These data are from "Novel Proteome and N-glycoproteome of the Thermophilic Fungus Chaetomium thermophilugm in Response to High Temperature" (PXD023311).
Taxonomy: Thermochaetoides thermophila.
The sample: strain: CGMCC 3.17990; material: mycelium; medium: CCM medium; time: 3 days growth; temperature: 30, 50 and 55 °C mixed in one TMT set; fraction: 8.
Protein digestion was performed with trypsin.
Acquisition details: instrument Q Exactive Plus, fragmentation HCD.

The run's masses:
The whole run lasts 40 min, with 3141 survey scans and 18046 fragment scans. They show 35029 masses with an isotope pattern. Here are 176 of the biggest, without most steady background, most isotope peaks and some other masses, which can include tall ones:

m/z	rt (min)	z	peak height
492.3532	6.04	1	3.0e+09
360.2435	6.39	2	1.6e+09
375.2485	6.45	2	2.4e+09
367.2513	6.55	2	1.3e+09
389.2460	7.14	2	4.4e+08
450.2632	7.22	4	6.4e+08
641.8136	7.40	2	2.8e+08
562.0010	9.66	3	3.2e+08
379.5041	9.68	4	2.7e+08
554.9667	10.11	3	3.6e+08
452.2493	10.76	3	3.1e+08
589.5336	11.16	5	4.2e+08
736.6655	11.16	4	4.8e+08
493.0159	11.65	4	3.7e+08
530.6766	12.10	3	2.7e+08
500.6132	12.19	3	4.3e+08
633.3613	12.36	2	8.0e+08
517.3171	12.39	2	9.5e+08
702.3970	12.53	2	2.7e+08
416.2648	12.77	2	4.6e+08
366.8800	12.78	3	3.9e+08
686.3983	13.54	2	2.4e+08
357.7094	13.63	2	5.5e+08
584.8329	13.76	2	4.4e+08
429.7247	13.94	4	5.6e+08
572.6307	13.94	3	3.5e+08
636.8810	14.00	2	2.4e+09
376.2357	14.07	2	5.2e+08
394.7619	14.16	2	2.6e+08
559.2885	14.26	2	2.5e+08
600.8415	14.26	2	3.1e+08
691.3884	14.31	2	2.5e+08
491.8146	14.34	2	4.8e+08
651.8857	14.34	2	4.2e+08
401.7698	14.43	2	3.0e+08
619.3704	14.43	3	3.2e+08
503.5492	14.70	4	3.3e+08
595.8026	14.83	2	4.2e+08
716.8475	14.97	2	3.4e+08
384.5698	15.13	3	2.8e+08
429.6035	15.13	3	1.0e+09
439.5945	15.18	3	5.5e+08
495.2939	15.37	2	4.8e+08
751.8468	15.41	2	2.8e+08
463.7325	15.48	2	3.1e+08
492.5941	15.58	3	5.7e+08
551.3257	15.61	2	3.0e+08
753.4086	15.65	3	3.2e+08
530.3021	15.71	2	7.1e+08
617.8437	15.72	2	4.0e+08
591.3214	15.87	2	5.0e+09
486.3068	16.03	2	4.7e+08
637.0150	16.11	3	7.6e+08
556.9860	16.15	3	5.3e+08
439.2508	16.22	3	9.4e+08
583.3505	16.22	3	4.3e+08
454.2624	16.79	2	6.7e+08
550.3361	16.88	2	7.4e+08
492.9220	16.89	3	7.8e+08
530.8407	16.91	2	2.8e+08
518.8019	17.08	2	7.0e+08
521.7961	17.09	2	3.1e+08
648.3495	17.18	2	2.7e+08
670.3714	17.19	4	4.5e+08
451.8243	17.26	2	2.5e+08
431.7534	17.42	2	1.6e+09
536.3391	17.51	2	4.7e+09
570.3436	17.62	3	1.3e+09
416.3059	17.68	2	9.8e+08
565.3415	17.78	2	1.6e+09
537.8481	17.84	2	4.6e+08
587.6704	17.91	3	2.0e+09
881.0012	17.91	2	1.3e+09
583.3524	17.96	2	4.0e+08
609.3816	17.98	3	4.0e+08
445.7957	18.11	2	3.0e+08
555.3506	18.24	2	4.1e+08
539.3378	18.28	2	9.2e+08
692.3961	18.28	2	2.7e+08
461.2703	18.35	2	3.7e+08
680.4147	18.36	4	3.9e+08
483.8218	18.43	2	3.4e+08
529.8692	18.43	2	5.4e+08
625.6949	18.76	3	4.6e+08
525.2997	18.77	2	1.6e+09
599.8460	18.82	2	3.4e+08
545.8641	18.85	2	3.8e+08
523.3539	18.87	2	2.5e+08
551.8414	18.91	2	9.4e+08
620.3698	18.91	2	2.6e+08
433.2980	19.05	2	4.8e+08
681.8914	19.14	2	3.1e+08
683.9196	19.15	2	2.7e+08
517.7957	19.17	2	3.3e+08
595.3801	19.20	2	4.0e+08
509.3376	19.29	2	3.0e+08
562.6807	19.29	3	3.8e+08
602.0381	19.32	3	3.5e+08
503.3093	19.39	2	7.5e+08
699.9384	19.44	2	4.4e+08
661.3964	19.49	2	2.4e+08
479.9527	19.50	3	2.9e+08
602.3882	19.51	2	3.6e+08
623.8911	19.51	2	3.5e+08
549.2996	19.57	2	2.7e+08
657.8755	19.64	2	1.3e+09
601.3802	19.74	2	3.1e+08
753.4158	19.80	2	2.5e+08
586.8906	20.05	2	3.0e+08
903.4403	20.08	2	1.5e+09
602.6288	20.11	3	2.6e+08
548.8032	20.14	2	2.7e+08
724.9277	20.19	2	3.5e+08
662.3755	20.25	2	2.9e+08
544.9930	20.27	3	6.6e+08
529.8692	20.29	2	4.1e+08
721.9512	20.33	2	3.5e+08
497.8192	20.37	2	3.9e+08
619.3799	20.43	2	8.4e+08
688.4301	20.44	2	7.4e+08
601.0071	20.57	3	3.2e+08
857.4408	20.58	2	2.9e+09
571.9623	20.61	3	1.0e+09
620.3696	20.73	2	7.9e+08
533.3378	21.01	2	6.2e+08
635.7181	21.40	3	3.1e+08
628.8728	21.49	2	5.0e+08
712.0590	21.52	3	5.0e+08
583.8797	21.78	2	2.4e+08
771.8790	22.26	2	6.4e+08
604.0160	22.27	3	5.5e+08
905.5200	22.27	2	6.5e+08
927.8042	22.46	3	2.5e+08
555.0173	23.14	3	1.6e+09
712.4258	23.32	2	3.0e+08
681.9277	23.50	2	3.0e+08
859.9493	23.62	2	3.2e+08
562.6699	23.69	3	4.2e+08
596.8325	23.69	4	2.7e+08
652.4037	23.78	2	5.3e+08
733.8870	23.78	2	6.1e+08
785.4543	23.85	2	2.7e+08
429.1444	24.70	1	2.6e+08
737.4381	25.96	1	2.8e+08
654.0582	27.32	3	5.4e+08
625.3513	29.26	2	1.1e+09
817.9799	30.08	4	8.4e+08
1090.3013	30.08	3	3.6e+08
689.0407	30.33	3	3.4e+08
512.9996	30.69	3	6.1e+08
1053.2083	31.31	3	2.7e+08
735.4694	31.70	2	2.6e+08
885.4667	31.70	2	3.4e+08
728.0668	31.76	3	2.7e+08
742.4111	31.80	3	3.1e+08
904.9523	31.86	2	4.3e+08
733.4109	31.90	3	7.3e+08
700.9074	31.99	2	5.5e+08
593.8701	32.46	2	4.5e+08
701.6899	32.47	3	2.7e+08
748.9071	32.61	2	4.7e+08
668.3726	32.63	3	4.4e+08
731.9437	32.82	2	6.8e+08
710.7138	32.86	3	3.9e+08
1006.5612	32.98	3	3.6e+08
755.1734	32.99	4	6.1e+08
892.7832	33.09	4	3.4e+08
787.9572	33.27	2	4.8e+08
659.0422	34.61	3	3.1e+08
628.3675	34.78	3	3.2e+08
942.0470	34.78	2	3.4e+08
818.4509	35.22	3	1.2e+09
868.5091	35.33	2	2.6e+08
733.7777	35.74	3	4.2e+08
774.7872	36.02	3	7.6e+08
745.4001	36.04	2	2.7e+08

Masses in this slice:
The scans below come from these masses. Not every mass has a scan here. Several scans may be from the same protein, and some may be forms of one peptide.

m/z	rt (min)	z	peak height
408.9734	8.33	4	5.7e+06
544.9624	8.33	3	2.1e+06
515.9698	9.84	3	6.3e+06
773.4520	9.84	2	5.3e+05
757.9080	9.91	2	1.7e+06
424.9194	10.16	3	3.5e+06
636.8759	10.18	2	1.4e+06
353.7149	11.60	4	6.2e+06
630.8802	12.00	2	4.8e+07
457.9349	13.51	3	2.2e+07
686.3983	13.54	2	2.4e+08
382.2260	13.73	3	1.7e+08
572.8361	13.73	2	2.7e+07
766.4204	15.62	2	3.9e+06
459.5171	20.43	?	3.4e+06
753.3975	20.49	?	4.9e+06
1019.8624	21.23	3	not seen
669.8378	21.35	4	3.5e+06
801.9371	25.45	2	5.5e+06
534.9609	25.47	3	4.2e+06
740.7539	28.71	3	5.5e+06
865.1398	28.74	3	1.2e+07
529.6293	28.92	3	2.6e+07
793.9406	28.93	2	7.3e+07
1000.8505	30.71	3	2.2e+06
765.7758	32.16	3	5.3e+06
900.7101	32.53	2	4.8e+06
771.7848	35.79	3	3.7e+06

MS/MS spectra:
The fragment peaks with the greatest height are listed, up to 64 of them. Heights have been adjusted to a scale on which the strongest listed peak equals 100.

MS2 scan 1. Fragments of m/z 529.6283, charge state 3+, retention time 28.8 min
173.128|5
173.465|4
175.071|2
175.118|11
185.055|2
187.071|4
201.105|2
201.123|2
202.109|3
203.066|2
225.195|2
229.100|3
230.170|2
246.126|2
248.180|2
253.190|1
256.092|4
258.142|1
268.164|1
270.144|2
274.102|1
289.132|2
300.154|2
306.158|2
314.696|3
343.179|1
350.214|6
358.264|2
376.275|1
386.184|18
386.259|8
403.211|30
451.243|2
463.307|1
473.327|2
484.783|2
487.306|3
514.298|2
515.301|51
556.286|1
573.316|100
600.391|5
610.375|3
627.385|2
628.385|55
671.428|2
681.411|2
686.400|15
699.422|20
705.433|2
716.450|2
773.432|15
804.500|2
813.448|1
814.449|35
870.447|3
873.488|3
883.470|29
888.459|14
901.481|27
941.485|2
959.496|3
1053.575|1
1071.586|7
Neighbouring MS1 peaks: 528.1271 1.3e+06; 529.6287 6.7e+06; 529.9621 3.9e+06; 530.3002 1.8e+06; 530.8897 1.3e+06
Annotation:
175.118: y1
306.158: y2
403.211: y3
202.109: y3++
573.316: y5
686.400: y6
773.432: y7
888.459: y8
959.496: y9
386.259: b2
515.301: b3
628.385: b4
699.422: b5
814.449: b6
901.481: b7
1071.586: b9
289.132: y2-NH3
386.184: y3-NH3
556.286: y5-NH3
870.447: y8-H2O
941.485: y9-H2O
610.375: b4-H2O
681.411: b5-H2O
883.470: b7-H2O
1053.575: b9-H2O
358.264: a2
487.306: a3
600.391: a4
671.428: a5
873.488: a7
173.128: internal SL-CO
175.071: internal DS-CO
185.055: internal DS-H2O
187.071: internal AD
201.105: internal PM-CO
201.123: internal SL
203.066: internal DS
229.100: internal PM
256.092: internal ADS-H2O
258.142: internal SLG
268.164: internal GLP
274.102: internal ADS
300.154: internal LAD
230.170: cleaved tag
Best candidate: [TMT6plex]-GVELADSLGLPMR
Confidence: 99%
Protein: N-acetyltransferase-like protein (CTHT_0055410, G0SC02, Chaetomium thermophilum)

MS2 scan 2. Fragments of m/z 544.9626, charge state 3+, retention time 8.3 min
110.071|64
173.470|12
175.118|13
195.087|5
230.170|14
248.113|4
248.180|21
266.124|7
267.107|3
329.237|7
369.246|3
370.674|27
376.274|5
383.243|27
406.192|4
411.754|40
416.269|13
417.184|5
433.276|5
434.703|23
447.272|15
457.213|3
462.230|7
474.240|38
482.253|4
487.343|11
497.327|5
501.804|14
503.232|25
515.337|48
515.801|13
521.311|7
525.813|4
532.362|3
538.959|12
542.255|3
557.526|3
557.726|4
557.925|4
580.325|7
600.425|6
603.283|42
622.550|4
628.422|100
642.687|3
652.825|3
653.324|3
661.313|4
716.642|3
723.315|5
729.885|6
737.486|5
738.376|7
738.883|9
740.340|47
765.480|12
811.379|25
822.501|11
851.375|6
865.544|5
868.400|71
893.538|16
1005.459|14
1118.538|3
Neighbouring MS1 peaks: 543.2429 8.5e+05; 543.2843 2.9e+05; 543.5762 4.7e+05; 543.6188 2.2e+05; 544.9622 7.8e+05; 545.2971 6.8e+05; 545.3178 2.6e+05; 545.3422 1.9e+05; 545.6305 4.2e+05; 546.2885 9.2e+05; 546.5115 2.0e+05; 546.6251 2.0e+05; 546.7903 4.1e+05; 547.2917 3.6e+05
Annotation:
175.118: y1
474.240: y4
603.283: y5
740.340: y6
370.674: y6++
811.379: y7
406.192: y7++
868.400: y8
434.703: y8++
1005.459: y9
503.232: y9++
1118.538: y10
652.825: y12++
329.237: b1
416.269: b2
515.337: b3
628.422: b4
765.480: b5
383.243: b5++
822.501: b6
411.754: b6++
893.538: b7
447.272: b7++
515.801: b8++
580.325: b9++
729.885: b12++
457.213: y4-NH3
723.315: y6-NH3
851.375: y8-NH3
497.327: b3-H2O
487.343: a3
600.425: a4
737.486: a5
865.544: a7
538.959: precursor-H2O+++
195.087: internal HG
266.124: internal HGA
267.107: internal HE
110.071: immonium H
230.170: cleaved tag
653.324: y12++ iso1
Best candidate: [TMT6plex]-VSVLHGAHEGQNR
Confidence: 99%
Protein: RNA helicase (CTHT_0052410, G0SDN5, Chaetomium thermophilum)

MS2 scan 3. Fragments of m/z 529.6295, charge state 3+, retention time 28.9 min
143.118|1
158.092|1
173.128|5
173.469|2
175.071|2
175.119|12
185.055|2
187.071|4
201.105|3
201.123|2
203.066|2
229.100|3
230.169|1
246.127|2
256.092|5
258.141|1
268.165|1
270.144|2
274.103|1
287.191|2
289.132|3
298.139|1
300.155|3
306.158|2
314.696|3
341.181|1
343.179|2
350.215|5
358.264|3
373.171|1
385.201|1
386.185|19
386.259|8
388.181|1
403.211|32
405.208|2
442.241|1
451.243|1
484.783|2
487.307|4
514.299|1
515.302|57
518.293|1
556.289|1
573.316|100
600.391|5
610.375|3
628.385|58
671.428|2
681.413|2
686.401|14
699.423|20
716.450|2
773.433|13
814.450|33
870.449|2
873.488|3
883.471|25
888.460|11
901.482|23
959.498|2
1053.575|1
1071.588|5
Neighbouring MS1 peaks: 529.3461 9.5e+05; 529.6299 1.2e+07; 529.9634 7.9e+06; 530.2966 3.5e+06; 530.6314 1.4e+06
The same precursor as scan 1 and at about the same time. Recurring here: that scan's y1, y2, y3, y5, y6, y7, y8 and y9.
Annotation:
175.119: y1
306.158: y2
403.211: y3
573.316: y5
686.401: y6
773.433: y7
888.460: y8
959.498: y9
287.191: b1
386.259: b2
515.302: b3
628.385: b4
699.423: b5
814.450: b6
901.482: b7
1071.588: b9
158.092: y1-NH3
289.132: y2-NH3
385.201: y3-H2O
386.185: y3-NH3
556.289: y5-NH3
870.449: y8-H2O
610.375: b4-H2O
681.413: b5-H2O
883.471: b7-H2O
1053.575: b9-H2O
358.264: a2
487.307: a3
600.391: a4
671.428: a5
873.488: a7
173.128: internal SL-CO
175.071: internal DS-CO
185.055: internal DS-H2O
187.071: internal AD
201.105: internal PM-CO
201.123: internal SL
203.066: internal DS
229.100: internal PM
256.092: internal ADS-H2O
268.165: internal GLP
274.103: internal ADS
300.155: internal LAD
373.171: internal DSLG
230.169: cleaved tag
Best candidate: [TMT6plex]-GVELADSLGLPMR
Confidence: 99%
Protein: N-acetyltransferase-like protein (CTHT_0055410, G0SC02, Chaetomium thermophilum)

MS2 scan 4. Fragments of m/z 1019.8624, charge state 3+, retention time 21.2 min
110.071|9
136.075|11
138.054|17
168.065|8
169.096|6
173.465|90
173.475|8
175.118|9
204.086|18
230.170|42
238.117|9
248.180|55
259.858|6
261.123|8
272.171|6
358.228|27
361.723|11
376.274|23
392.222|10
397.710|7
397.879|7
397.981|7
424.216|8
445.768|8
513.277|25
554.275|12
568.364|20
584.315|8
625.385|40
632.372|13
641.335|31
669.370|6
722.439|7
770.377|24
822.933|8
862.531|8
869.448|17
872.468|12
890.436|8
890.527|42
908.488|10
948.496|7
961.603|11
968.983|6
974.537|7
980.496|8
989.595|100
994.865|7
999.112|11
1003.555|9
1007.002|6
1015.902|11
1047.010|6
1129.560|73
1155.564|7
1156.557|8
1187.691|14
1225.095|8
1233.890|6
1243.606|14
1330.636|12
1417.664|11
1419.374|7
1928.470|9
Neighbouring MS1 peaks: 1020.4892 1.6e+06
Annotation:
175.118: y1
272.171: y2
513.277: y5
584.315: y6
641.335: y7
770.377: y8
869.448: y9
1129.560: y11
1243.606: y12
1330.636: y13
1417.664: y14
358.228: b1
568.364: b3
625.385: b4
722.439: b5
890.527: b7
989.595: b8
1187.691: b10
862.531: a7
961.603: a8
169.096: internal PA
261.123: internal PY
424.216: internal PTGPA
136.075: immonium Y
230.170: cleaved tag
Best candidate: [TMT6plex]-QPLGPPAVPTGPANNSSNPYVEGAPSGPR
Confidence: 90%
Protein: SAP domain-containing protein (CTHT_0034470, G0S6C9, Chaetomium thermophilum)

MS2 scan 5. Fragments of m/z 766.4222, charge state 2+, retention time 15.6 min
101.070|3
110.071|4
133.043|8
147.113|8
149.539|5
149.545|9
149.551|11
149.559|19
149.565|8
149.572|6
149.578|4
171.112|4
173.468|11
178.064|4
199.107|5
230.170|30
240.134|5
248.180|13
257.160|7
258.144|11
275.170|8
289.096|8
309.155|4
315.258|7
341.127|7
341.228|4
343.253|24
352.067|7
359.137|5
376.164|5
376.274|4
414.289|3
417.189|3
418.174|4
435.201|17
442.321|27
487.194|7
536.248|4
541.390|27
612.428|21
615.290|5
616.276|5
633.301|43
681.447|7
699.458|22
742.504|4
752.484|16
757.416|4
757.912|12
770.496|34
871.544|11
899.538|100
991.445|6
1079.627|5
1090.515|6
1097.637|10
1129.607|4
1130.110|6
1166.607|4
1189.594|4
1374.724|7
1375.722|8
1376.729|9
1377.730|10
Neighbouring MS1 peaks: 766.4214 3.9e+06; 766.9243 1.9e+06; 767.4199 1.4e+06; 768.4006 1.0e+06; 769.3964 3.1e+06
Annotation:
376.274: y1
1189.594: y8
343.253: b1
414.289: b2
315.258: a1
757.416: precursor-H2O++
757.912: precursor-NH3++
101.070: immonium Q
110.071: immonium H
230.170: cleaved tag
Best candidate: [TMT6plex]-LAMMQTHNK[TMT6plex]
Confidence: 40%
Protein: Putative RNA binding protein (CTHT_0073330, G0SHT8, Chaetomium thermophilum), if the peptide is right

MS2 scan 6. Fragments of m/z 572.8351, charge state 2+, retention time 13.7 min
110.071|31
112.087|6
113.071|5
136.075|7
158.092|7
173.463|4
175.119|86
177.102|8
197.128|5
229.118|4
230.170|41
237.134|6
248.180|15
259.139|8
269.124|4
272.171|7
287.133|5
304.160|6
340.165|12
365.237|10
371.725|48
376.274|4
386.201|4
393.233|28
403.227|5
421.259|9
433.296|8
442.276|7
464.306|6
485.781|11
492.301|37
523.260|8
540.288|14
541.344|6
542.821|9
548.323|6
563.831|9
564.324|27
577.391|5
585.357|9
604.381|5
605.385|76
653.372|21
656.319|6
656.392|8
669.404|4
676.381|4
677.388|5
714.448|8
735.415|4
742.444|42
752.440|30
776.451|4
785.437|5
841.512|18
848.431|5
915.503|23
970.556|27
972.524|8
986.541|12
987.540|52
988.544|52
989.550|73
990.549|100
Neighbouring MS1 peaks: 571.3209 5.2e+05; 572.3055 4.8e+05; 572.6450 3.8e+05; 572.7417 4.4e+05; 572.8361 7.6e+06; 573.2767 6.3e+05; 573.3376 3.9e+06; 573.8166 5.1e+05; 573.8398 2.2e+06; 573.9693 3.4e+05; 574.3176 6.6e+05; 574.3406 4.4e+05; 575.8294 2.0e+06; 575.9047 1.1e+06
Annotation:
175.119: y1
304.160: y2
403.227: y3
540.288: y4
653.372: y5
752.440: y6
393.233: b1
492.301: b2
605.385: b3
742.444: b4
371.725: b4++
841.512: b5
421.259: b5++
970.556: b6
485.781: b6++
158.092: y1-NH3
287.133: y2-NH3
386.201: y3-NH3
523.260: y4-NH3
735.415: y6-NH3
365.237: a1
464.306: a2
577.391: a3
714.448: a4
563.831: precursor-H2O++
564.324: precursor-NH3++
229.118: internal VE
237.134: internal HV
110.071: immonium H
112.087: immonium R-NH3
136.075: immonium Y
230.170: cleaved tag
Best candidate: [TMT6plex]-YVIHVER
Confidence: 99%
Protein: 60S ribosomal protein L26-like protein (CTHT_0007360, G0RYN9, Chaetomium thermophilum)

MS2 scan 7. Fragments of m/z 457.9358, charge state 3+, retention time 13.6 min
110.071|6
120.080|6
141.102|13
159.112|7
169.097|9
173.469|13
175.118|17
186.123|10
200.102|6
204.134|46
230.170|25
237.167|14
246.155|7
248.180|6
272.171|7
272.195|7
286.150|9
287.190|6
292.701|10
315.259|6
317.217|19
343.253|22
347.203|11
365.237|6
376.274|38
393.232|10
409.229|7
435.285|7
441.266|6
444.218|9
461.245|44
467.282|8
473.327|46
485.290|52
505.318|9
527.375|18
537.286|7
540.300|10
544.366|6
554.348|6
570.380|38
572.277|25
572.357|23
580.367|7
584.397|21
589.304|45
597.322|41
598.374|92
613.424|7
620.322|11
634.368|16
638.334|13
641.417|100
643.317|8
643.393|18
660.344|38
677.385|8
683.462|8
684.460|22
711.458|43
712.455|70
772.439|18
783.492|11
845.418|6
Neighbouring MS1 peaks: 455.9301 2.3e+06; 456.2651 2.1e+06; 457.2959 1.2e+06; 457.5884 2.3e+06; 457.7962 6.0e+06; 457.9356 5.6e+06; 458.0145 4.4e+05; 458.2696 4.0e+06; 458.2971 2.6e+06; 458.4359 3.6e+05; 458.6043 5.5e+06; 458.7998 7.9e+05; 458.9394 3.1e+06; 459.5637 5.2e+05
Annotation:
175.118: y1
246.155: y2
347.203: y3
461.245: y4
589.304: y5
660.344: y6
845.418: y9
343.253: b1
527.375: b3
584.397: b4
641.417: b5
712.455: b6
783.492: b7
444.218: y4-NH3
572.277: y5-NH3
286.150: y5-H2O++
643.317: y6-NH3
315.259: a1
613.424: a5
684.460: a6
200.102: internal GAA
230.170: cleaved tag
Best candidate: [TMT6plex]-LIAGGAAQNTAR
Confidence: 99%
Protein: Adenosine kinase (CTHT_0023100, G0S4P9, Chaetomium thermophilum)

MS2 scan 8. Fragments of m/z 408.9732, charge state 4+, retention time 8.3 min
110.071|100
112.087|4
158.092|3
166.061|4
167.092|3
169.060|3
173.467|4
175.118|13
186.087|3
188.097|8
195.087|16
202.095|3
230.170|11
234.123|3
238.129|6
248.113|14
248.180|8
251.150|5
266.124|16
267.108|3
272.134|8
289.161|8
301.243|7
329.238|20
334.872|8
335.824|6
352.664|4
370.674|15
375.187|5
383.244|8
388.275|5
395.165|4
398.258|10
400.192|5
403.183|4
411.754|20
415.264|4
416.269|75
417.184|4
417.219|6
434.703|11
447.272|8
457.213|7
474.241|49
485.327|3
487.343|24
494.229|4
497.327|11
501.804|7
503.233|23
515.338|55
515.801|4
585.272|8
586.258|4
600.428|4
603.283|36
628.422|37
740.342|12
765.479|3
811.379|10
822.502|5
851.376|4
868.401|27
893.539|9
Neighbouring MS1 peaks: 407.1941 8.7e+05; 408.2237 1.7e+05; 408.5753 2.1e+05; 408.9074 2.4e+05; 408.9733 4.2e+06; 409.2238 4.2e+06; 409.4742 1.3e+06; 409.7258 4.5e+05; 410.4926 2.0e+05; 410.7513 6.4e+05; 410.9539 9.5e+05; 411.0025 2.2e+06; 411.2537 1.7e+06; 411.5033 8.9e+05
The same neutral mass as scan 2, at another charge and at about the same time. The peaks in common include scan 2's y4, y5, y6, y6++, y7, y8, y8++ and y9++.
Annotation:
175.118: y1
289.161: y2
417.219: y3
474.241: y4
603.283: y5
740.342: y6
370.674: y6++
811.379: y7
868.401: y8
434.703: y8++
503.233: y9++
335.824: y9+++
329.238: b1
416.269: b2
515.338: b3
628.422: b4
765.479: b5
383.244: b5++
822.502: b6
411.754: b6++
893.539: b7
447.272: b7++
515.801: b8++
158.092: y1-NH3
272.134: y2-NH3
400.192: y3-NH3
457.213: y4-NH3
585.272: y5-H2O
586.258: y5-NH3
851.376: y8-NH3
494.229: y9-H2O++
398.258: b2-H2O
497.327: b3-H2O
301.243: a1
388.275: a2
487.343: a3
600.428: a4
167.092: internal HG-CO
186.087: internal GQ
195.087: internal HG
251.150: internal LH
266.124: internal HGA
267.108: internal HE
395.165: internal GAHE
403.183: internal HGAH
110.071: immonium H
112.087: immonium R-NH3
230.170: cleaved tag
Best candidate: [TMT6plex]-VSVLHGAHEGQNR
Confidence: 99%
Protein: RNA helicase (CTHT_0052410, G0SDN5, Chaetomium thermophilum)

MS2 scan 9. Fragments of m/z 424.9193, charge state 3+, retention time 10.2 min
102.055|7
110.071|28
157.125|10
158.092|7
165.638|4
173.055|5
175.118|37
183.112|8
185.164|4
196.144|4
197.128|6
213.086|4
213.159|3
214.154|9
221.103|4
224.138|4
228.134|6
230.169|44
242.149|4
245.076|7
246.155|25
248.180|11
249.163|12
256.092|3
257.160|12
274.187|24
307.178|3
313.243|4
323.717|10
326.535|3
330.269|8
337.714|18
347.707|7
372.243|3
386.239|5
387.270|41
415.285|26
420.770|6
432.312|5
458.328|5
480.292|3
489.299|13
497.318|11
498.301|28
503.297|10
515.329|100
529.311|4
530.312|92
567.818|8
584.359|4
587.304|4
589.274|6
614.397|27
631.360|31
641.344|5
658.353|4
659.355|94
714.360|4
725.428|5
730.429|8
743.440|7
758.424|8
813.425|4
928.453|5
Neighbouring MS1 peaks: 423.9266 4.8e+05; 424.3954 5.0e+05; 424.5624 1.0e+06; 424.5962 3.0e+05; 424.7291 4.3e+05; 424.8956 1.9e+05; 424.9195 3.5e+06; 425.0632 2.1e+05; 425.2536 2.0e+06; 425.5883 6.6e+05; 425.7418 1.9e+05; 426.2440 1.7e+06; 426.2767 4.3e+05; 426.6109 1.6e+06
Annotation:
175.118: y1
274.187: y2
387.270: y3
515.329: y4
614.397: y5
743.440: y6
415.285: b2
530.312: b3
659.355: b4
758.424: b5
158.092: y1-NH3
257.160: y2-NH3
497.318: y4-H2O
498.301: y4-NH3
725.428: y6-H2O
641.344: b4-H2O
330.269: a1
631.360: a4
730.429: a5
173.055: internal GD
185.164: internal IV-CO
213.159: internal IV
214.154: internal QI-CO
228.134: internal VQ
242.149: internal QI
245.076: internal DE
102.055: immonium E
230.169: cleaved tag
Best candidate: K[TMT6plex]GDEVQIVR
Confidence: 98%
Protein: 60S ribosomal protein L26-like protein (CTHT_0007360, G0RYN9, Chaetomium thermophilum)

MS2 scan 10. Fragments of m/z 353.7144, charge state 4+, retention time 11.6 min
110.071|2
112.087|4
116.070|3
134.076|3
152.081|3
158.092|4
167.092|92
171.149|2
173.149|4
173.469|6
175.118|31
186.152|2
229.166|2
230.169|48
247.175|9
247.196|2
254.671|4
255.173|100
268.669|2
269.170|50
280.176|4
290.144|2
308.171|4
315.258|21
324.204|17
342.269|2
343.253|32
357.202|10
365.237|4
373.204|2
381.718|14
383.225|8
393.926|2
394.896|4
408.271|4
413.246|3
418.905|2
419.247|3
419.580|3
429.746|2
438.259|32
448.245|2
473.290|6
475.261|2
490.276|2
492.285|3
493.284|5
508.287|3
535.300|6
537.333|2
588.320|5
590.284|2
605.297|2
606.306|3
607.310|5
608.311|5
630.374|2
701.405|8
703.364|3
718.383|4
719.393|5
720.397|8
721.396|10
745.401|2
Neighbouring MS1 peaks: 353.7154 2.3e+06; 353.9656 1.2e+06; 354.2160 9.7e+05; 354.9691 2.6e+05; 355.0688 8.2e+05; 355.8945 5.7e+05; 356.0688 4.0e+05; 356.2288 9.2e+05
Annotation:
175.118: y1
290.144: y2
324.204: y3++
381.718: y4++
438.259: y5++
535.300: y6++
357.202: y6+++
343.253: b1
537.333: b2
269.170: b2++
383.225: b4++
413.246: b6+++
158.092: y1-NH3
630.374: y3-NH3
745.401: y4-NH3
373.204: y4-NH3++
429.746: y5-NH3++
315.258: a1
588.320: internal DK[TMT6plex]D
701.405: internal LDK[TMT6plex]D
110.071: immonium H
112.087: immonium R-NH3
230.169: cleaved tag
Best candidate: [TMT6plex]-LH[Carbamidomethyl]LDK[TMT6plex]DR
Confidence: 90%
Protein: 60S ribosomal protein L26-like protein (CTHT_0007360, G0RYN9, Chaetomium thermophilum)

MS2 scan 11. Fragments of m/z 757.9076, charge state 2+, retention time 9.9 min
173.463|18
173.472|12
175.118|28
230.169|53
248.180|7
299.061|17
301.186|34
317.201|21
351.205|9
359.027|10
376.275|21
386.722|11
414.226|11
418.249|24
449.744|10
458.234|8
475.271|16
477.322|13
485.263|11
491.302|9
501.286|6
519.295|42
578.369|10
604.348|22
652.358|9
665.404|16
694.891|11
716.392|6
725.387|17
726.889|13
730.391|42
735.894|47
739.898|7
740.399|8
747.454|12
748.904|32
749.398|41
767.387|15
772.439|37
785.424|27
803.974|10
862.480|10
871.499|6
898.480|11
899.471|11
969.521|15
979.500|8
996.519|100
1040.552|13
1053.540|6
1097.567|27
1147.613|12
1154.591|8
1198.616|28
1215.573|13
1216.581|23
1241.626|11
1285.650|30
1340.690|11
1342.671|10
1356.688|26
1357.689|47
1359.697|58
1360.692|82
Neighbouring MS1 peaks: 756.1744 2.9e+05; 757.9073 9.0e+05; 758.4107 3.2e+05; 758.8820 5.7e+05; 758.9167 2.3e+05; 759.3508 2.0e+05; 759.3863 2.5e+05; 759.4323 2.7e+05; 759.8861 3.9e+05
Annotation:
175.118: y1
785.424: y8
899.471: y9
996.519: y10
1097.567: y11
1198.616: y12
317.201: b1
418.249: b2
519.295: b3
730.391: b5
898.480: b7
969.521: b8
1040.552: b9
1154.591: b10
1241.626: b11
1340.690: b12
458.234: y4-NH3
979.500: y10-NH3
501.286: b3-H2O
491.302: a3
748.904: precursor-H2O++
749.398: precursor-NH3++
230.169: cleaved tag
Best candidate: [TMT6plex]-STTPNPAAANSVR
Confidence: 99%
Protein: non-specific serine/threonine protein kinase (CTHT_0041750, G0SAC2, Chaetomium thermophilum)

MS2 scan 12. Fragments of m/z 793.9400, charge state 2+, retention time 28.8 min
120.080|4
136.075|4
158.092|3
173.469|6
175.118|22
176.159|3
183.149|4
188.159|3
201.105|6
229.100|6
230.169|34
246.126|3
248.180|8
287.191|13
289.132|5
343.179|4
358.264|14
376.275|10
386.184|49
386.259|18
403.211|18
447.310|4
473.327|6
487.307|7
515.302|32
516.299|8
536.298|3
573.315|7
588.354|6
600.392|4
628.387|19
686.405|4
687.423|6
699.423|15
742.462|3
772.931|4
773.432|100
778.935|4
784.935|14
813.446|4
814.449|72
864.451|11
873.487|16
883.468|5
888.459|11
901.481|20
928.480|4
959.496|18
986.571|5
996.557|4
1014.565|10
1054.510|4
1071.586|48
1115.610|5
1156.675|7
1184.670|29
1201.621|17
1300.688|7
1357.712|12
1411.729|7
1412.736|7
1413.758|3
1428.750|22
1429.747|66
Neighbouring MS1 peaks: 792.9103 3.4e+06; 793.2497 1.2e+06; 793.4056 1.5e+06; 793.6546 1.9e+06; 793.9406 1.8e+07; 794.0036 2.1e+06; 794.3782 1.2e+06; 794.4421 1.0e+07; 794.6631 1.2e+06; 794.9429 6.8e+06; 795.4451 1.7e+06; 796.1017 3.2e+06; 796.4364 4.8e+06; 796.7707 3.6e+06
Same neutral mass as scan 3, at another charge and at about the same time. The peaks in common include scan 3's b9, y1, y3, y5, y6, y7, y8 and y9.
Annotation:
175.118: y1
403.211: y3
516.299: y4
573.315: y5
686.405: y6
773.432: y7
888.459: y8
959.496: y9
1201.621: y11
1300.688: y12
287.191: b1
386.259: b2
515.302: b3
628.387: b4
699.423: b5
814.449: b6
901.481: b7
1014.565: b8
1071.586: b9
1184.670: b10
158.092: y1-NH3
289.132: y2-NH3
386.184: y3-NH3
883.468: b7-H2O
996.557: b8-H2O
358.264: a2
487.307: a3
600.392: a4
873.487: a7
986.571: a8
1156.675: a10
784.935: precursor-H2O++
201.105: internal PM-CO
229.100: internal PM
230.169: cleaved tag
Best candidate: [TMT6plex]-GVELADSLGLPMR
Confidence: 99%
Protein: N-acetyltransferase-like protein (CTHT_0055410, G0SC02, Chaetomium thermophilum)

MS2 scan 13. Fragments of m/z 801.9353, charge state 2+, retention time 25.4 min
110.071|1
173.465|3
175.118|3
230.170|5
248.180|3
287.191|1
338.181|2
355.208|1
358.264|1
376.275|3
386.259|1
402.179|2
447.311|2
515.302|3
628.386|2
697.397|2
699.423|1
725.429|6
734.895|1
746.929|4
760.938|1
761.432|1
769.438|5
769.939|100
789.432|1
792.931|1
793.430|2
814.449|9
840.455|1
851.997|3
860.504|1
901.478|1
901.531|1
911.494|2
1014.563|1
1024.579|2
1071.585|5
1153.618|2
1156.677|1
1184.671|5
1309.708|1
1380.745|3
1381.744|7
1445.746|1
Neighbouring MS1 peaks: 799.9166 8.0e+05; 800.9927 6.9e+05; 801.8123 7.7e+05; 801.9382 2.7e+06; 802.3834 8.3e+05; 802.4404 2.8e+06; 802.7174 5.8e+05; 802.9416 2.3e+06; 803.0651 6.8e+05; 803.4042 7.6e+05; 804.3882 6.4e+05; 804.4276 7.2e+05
Compared with scan 3, the neutral mass is about 15.99 Da heavier. The peaks in common include that scan's b2, b3, b4, b5, b6, b7, b9 and y1. Moved by the same mass: scan 3's y7 to 789.432.
Annotation:
175.118: y1
789.432: y7
287.191: b1
386.259: b2
515.302: b3
628.386: b4
699.423: b5
814.449: b6
901.478: b7
1014.563: b8
1071.585: b9
1184.671: b10
355.208: y3-CH4SO
402.179: y3-NH3
725.429: y7-CH4SO
840.455: y8-CH4SO
911.494: y9-CH4SO
1024.579: y10-CH4SO
1153.618: y11-CH4SO
358.264: a2
1156.677: a10
769.939: precursor-CH4SO++
792.931: precursor-H2O++
793.430: precursor-NH3++
230.170: cleaved tag
Best candidate: [TMT6plex]-GVELADSLGLPM[Oxidation]R
Confidence: 99%
Protein: N-acetyltransferase-like protein (CTHT_0055410, G0SC02, Chaetomium thermophilum)

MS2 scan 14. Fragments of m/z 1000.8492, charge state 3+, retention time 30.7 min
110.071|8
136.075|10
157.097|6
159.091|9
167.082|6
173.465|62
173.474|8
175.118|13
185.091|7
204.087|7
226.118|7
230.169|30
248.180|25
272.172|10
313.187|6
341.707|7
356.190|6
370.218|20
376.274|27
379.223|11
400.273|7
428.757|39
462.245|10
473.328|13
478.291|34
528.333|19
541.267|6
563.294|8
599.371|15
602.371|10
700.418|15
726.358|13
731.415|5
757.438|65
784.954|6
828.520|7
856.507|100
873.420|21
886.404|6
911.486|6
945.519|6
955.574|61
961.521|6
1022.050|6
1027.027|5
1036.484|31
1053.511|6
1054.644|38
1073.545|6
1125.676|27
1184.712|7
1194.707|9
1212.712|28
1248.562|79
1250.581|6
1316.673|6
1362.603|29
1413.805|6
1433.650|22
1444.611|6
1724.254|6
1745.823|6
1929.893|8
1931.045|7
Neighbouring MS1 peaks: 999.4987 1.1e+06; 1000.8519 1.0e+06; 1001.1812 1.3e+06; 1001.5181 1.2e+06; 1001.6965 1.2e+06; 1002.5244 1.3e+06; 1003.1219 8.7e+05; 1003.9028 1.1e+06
Annotation: no assignments
Best candidate: no peptide assigned

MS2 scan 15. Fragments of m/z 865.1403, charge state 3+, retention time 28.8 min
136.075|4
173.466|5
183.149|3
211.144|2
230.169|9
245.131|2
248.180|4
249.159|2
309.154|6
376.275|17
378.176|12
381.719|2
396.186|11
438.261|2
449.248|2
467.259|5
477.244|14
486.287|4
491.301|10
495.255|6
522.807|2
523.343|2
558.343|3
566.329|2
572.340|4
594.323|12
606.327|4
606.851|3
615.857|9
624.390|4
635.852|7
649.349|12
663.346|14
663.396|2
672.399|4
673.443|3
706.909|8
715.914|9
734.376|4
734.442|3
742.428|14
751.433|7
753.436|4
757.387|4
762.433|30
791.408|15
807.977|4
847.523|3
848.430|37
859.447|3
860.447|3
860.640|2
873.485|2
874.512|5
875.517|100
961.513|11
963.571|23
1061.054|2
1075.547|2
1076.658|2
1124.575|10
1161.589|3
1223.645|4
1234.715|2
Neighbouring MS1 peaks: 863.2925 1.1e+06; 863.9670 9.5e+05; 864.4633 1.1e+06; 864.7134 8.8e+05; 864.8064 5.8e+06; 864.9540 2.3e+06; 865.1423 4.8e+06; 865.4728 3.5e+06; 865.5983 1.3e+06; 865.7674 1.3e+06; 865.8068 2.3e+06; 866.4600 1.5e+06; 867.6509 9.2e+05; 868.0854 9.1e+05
Annotation:
376.275: y1
491.301: y2
606.327: y3
663.346: y4
791.408: y6
848.430: y7
961.513: y8
1124.575: y9
1223.645: y10
859.447: y15++
486.287: b3
649.349: b4
762.433: b5
875.517: b6
734.442: a5
847.523: a6
183.149: internal LP-CO
211.144: internal LP
309.154: internal PPN
396.186: internal PPNS
495.255: internal PPNSV
594.323: internal PPNSVV
136.075: immonium Y
230.169: cleaved tag
Best candidate: [TMT6plex]-GAQYILPPNSVVYIGGAGDDK[TMT6plex] as its M+1 isotope
Confidence: 99%
Protein: Adenosine kinase (CTHT_0023100, G0S4P9, Chaetomium thermophilum)

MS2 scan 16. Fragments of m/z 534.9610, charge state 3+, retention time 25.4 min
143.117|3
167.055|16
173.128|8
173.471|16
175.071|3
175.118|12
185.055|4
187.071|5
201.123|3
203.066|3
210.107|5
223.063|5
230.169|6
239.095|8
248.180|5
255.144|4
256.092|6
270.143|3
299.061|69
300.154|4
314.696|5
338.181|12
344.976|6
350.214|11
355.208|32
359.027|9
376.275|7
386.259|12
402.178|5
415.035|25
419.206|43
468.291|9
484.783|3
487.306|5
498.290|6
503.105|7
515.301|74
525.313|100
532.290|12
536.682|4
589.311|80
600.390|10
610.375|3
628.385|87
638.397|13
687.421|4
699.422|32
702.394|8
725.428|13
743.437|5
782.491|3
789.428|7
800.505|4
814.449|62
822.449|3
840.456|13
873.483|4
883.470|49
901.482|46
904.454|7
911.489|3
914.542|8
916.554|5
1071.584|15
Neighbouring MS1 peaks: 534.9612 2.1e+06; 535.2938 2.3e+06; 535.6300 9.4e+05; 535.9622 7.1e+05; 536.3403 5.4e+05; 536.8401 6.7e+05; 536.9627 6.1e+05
Same neutral mass as scan 13, at another charge and at about the same time. Shared peaks include scan 13's b3, b4, b5, b6, b7, b9, y1 and y7.
Annotation:
175.118: y1
419.206: y3
210.107: y3++
532.290: y4
589.311: y5
702.394: y6
789.428: y7
904.454: y8
386.259: b2
515.301: b3
628.385: b4
699.422: b5
814.449: b6
901.482: b7
1071.584: b9
355.208: y3-CH4SO
402.178: y3-NH3
468.291: y4-CH4SO
525.313: y5-CH4SO
638.397: y6-CH4SO
725.428: y7-CH4SO
840.456: y8-CH4SO
911.489: y9-CH4SO
610.375: b4-H2O
883.470: b7-H2O
487.306: a3
600.390: a4
873.483: a7
173.128: internal SL-CO
175.071: internal DS-CO
185.055: internal DS-H2O
187.071: internal AD
201.123: internal SL
203.066: internal DS
300.154: internal LAD
230.169: cleaved tag
Best candidate: [TMT6plex]-GVELADSLGLPM[Oxidation]R
Confidence: 99%
Protein: N-acetyltransferase-like protein (CTHT_0055410, G0SC02, Chaetomium thermophilum)

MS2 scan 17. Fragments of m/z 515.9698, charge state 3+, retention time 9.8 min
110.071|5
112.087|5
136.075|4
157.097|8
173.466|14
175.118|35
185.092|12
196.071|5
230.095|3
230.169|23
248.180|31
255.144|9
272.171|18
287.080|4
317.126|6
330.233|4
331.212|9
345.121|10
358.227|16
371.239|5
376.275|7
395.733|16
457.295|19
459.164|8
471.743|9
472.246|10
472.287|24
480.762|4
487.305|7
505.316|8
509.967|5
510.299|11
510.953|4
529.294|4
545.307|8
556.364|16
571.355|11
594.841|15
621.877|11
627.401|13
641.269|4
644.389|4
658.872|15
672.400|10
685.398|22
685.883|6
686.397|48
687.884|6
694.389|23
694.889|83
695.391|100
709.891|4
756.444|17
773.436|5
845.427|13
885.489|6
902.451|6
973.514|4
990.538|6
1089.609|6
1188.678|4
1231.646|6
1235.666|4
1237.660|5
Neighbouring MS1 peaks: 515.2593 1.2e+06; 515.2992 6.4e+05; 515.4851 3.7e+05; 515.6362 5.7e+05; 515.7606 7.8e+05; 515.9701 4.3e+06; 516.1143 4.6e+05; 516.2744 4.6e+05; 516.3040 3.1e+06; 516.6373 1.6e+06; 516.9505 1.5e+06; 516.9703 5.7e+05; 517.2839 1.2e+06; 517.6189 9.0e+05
Annotation:
175.118: y1
331.212: y3++
395.733: y4++
990.538: y6
1089.609: y7
545.307: y7++
1188.678: y8
594.841: y8++
358.227: b1
457.295: b2
556.364: b3
627.401: b4
756.444: b5
885.489: b6
621.877: b7++
686.397: b8++
644.389: y3-NH3
773.436: y4-NH3
973.514: y6-NH3
330.233: a1
509.967: precursor-H2O+++
510.299: precursor-NH3+++
112.087: immonium R-NH3
230.169: cleaved tag
Best candidate: [TMT6plex]-QVVAEEK[TMT6plex]ER
Confidence: 99%
Protein: Cytochrome b-c1 complex subunit 7 (CTHT_0063540, G0SEF3, Chaetomium thermophilum)

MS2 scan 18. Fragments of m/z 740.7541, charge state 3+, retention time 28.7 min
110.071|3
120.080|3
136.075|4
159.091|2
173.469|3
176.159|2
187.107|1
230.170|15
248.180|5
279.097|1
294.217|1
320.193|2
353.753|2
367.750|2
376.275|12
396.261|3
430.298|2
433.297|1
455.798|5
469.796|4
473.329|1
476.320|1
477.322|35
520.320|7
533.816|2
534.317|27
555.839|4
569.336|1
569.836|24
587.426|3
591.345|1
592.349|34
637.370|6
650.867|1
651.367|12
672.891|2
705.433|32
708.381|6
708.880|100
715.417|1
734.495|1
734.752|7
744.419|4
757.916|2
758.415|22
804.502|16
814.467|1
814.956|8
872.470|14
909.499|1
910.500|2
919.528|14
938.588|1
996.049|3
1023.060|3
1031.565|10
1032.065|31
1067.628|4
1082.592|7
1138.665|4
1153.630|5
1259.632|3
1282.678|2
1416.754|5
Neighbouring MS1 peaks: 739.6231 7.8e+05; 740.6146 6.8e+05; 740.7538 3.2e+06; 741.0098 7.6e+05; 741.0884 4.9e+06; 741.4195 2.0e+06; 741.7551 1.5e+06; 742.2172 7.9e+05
Annotation:
376.275: y1
477.322: y2
592.349: y3
705.433: y4
804.502: y5
919.528: y6
1082.592: y7
1153.630: y8
1282.678: y9
587.426: b1
294.217: b1++
734.495: b2
367.750: b2++
396.261: b3++
938.588: b4
469.796: b4++
1067.628: b5
534.317: b5++
1138.665: b6
569.836: b6++
651.367: b7++
1416.754: b8
708.880: b8++
758.415: b9++
814.956: b10++
872.470: b11++
734.752: precursor-H2O+++
279.097: internal YD
120.080: immonium F
136.075: immonium Y
230.170: cleaved tag
Best candidate: [TMT6plex]-K[TMT6plex]FGFEAYDVLDTK[TMT6plex]
Confidence: 99%
Protein: N-acetyltransferase-like protein (CTHT_0055410, G0SC02, Chaetomium thermophilum)

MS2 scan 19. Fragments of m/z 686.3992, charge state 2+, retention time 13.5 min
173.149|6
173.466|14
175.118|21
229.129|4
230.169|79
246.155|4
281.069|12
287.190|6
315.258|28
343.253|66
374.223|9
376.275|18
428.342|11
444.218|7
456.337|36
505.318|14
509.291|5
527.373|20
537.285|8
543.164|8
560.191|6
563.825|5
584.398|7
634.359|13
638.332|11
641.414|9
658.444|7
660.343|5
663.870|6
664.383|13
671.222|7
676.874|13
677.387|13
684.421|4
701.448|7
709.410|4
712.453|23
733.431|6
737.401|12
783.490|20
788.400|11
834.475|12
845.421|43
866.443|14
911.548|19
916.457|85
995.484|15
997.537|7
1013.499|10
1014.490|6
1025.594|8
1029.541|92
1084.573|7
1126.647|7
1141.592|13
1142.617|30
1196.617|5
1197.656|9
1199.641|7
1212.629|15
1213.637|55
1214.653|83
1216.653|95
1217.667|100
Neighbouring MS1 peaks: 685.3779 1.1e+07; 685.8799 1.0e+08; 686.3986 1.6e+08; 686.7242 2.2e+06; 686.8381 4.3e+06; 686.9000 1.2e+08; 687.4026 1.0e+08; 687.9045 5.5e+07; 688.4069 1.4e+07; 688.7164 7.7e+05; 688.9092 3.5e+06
The same neutral mass as scan 7, at another charge and at about the same time. Shared peaks include scan 7's b4, b5, b6, b7, y1, y2, y6 and y9.
Annotation:
175.118: y1
246.155: y2
660.343: y6
788.400: y8
845.421: y9
916.457: y10
1029.541: y11
343.253: b1
456.337: b2
527.373: b3
584.398: b4
641.414: b5
712.453: b6
783.490: b7
911.548: b8
1025.594: b9
1126.647: b10
229.129: y2-NH3
444.218: y4-NH3
315.258: a1
428.342: a2
677.387: precursor-H2O++
230.169: cleaved tag
Best candidate: [TMT6plex]-LIAGGAAQNTAR
Confidence: 99%
Protein: Adenosine kinase (CTHT_0023100, G0S4P9, Chaetomium thermophilum)

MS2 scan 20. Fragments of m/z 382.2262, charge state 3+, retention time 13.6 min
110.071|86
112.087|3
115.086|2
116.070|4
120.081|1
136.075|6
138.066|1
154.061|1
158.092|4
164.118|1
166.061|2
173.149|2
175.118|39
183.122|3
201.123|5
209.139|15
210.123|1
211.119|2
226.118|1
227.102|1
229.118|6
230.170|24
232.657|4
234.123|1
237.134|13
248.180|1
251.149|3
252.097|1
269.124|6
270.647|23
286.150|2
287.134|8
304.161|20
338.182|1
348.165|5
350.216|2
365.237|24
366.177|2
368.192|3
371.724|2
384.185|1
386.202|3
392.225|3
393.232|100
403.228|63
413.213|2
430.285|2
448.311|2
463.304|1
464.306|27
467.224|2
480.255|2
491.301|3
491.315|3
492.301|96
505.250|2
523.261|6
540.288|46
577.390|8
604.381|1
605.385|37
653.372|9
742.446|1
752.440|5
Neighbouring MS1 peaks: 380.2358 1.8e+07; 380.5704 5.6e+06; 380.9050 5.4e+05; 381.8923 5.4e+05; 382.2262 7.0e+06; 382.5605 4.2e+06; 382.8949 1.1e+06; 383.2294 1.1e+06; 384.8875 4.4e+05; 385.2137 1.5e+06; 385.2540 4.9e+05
Same neutral mass as scan 6, at another charge and at about the same time. The peaks in common include that scan's b4, b4++, y1, y2, y3, y4, y5 and y6.
Annotation:
175.118: y1
304.161: y2
403.228: y3
540.288: y4
270.647: y4++
653.372: y5
752.440: y6
393.232: b1
492.301: b2
605.385: b3
742.446: b4
371.724: b4++
158.092: y1-NH3
286.150: y2-H2O
287.134: y2-NH3
386.202: y3-NH3
523.261: y4-NH3
365.237: a1
464.306: a2
577.390: a3
201.123: internal VE-CO
209.139: internal HV-CO
229.118: internal VE
237.134: internal HV
251.149: internal IH
348.165: internal HVE-H2O
350.216: internal VIH
366.177: internal HVE
110.071: immonium H
112.087: immonium R-NH3
136.075: immonium Y
230.170: cleaved tag
Best candidate: [TMT6plex]-YVIHVER
Confidence: 99%
Protein: 60S ribosomal protein L26-like protein (CTHT_0007360, G0RYN9, Chaetomium thermophilum)

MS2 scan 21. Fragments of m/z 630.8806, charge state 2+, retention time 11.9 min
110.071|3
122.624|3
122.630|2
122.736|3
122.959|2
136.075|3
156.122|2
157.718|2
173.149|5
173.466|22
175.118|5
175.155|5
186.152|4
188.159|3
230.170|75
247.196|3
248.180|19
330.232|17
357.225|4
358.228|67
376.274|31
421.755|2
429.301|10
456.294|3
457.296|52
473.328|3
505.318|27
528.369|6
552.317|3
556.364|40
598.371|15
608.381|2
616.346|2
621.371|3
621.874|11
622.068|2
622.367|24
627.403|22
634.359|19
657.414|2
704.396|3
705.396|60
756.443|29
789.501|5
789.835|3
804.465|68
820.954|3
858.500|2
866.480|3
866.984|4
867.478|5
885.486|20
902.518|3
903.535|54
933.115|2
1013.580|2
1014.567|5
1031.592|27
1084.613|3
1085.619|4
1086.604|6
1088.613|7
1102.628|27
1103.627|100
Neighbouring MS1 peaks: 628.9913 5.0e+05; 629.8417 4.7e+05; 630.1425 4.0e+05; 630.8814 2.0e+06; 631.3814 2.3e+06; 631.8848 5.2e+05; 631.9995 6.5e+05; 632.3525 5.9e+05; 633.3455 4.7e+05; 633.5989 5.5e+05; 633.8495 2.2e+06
Relative to scan 17, the neutral mass is about 285.14 Da lighter. Shared peaks include that scan's b1, b2, b3, b4, b5 and b6. Shifted by that mass: that scan's y6 to 705.396 (y4 here), y7 to 804.465 (y5 here), y8 to 903.535 (y6 here).
Annotation:
376.274: y1
505.318: y2
634.359: y3
705.396: y4
804.465: y5
903.535: y6
358.228: b1
457.296: b2
556.364: b3
627.403: b4
756.443: b5
885.486: b6
616.346: y3-H2O
867.478: b6-H2O
330.232: a1
429.301: a2
528.369: a3
621.874: precursor-H2O++
622.367: precursor-NH3++
230.170: cleaved tag
Best candidate: [TMT6plex]-QVVAEEK[TMT6plex]
Confidence: 99%
Protein: Cytochrome b-c1 complex subunit 7 (CTHT_0063540, G0SEF3, Chaetomium thermophilum)

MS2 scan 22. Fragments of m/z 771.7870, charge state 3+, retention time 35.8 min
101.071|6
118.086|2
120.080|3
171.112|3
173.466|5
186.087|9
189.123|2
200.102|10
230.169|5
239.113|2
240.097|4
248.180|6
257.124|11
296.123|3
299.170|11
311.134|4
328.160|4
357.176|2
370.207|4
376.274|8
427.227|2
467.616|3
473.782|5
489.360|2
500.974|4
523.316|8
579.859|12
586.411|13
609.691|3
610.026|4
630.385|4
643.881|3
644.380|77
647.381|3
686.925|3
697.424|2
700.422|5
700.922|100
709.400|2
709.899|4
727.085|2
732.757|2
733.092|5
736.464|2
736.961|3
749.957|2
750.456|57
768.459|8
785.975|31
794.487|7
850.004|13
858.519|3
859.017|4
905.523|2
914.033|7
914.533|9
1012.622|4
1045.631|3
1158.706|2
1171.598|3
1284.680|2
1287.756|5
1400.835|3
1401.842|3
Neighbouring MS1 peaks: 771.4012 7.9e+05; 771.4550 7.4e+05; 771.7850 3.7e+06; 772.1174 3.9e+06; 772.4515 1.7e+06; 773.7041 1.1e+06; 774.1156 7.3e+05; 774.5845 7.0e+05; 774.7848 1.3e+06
Annotation:
118.086: y1
189.123: y2
473.782: b4++
1045.631: b5
523.316: b5++
1158.706: b6
579.859: b6++
1287.756: b7
644.380: b7++
1400.835: b8
700.922: b8++
750.456: b9++
785.975: b10++
850.004: b11++
914.033: b12++
171.112: y2-H2O
299.170: y3-H2O
357.176: y4-NH3
905.523: b12-NH3++
186.087: internal GQ
200.102: internal AQ
257.124: internal QQ
328.160: internal AQQ
370.207: internal QQL
427.227: internal VAQQ
101.071: immonium Q
230.169: cleaved tag
914.533: b12++ iso1
1401.842: b8 iso1
Best candidate: [TMT6plex]-K[TMT6plex]TEEVLELVAQQLGQAV
Confidence: 99%
Protein: Pre-mRNA splicing factor prp1-like protein (CTHT_0051060, G0SDA3, Chaetomium thermophilum)

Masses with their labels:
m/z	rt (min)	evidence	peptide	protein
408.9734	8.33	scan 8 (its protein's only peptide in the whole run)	[TMT6plex]-VSVLHGAHEGQNR	RNA helicase (G0SDN5) (rests on one peptide)
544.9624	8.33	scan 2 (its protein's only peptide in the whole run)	[TMT6plex]-VSVLHGAHEGQNR	RNA helicase (G0SDN5) (rests on one peptide)
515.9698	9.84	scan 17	[TMT6plex]-QVVAEEK[TMT6plex]ER	Cytochrome b-c1 complex subunit 7 (G0SEF3)
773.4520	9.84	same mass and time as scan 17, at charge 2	[TMT6plex]-QVVAEEK[TMT6plex]ER	Cytochrome b-c1 complex subunit 7 (G0SEF3)
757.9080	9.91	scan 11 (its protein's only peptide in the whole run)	[TMT6plex]-STTPNPAAANSVR	non-specific serine/threonine protein kinase (G0SAC2) (rests on one peptide)
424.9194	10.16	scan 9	K[TMT6plex]GDEVQIVR	60S ribosomal protein L26-like protein (G0RYN9)
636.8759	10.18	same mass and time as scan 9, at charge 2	K[TMT6plex]GDEVQIVR	60S ribosomal protein L26-like protein (G0RYN9)
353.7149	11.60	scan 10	[TMT6plex]-LH[Carbamidomethyl]LDK[TMT6plex]DR	60S ribosomal protein L26-like protein (G0RYN9)
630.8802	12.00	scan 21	[TMT6plex]-QVVAEEK[TMT6plex]	Cytochrome b-c1 complex subunit 7 (G0SEF3)
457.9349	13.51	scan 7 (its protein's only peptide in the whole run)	[TMT6plex]-LIAGGAAQNTAR	Adenosine kinase (G0S4P9) (rests on one peptide)
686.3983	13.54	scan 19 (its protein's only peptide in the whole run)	[TMT6plex]-LIAGGAAQNTAR	Adenosine kinase (G0S4P9) (rests on one peptide)
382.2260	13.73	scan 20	[TMT6plex]-YVIHVER	60S ribosomal protein L26-like protein (G0RYN9)
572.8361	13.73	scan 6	[TMT6plex]-YVIHVER	60S ribosomal protein L26-like protein (G0RYN9)
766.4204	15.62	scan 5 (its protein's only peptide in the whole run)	[TMT6plex]-LAMMQTHNK[TMT6plex] (only a guess)	Putative RNA binding protein (G0SHT8), if the peptide is right (rests on one peptide)
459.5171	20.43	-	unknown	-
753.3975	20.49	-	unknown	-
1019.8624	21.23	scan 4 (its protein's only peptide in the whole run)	[TMT6plex]-QPLGPPAVPTGPANNSSNPYVEGAPSGPR	SAP domain-containing protein (G0S6C9) (rests on one peptide)
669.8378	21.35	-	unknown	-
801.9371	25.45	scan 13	[TMT6plex]-GVELADSLGLPM[Oxidation]R	N-acetyltransferase-like protein (G0SC02)
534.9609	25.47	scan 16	[TMT6plex]-GVELADSLGLPM[Oxidation]R	N-acetyltransferase-like protein (G0SC02)
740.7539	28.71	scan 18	[TMT6plex]-K[TMT6plex]FGFEAYDVLDTK[TMT6plex]	N-acetyltransferase-like protein (G0SC02)
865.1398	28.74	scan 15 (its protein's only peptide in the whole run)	[TMT6plex]-GAQYILPPNSVVYIGGAGDDK[TMT6plex] as its M+1 isotope	Adenosine kinase (G0S4P9) (rests on one peptide)
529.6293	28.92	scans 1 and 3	[TMT6plex]-GVELADSLGLPMR	N-acetyltransferase-like protein (G0SC02)
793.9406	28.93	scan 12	[TMT6plex]-GVELADSLGLPMR	N-acetyltransferase-like protein (G0SC02)
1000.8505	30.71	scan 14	unknown	-
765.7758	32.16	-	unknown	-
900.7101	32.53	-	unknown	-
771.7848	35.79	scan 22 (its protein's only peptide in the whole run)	[TMT6plex]-K[TMT6plex]TEEVLELVAQQLGQAV	Pre-mRNA splicing factor prp1-like protein (G0SDA3) (rests on one peptide)

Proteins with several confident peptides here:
- Scans 1, 3, 12, 13, 16 and 18: 2 peptides of N-acetyltransferase-like protein (CTHT_0055410, G0SC02, Chaetomium thermophilum). These scans cover residues 171-183 and 196-208 of its 253 residues.
- Scans 6, 9, 10 and 20: 3 peptides of 60S ribosomal protein L26-like protein (CTHT_0007360, G0RYN9, Chaetomium thermophilum). These scans cover residues 51-59, 77-83 and 108-114 of its 138 residues.
- Scans 7, 15 and 19: 2 peptides of Adenosine kinase (CTHT_0023100, G0S4P9, Chaetomium thermophilum). These scans cover residues 60-92 of its 348 residues.
- Scans 17 and 21: 2 peptides of Cytochrome b-c1 complex subunit 7 (CTHT_0063540, G0SEF3, Chaetomium thermophilum). These scans cover residues 106-114 of its 129 residues.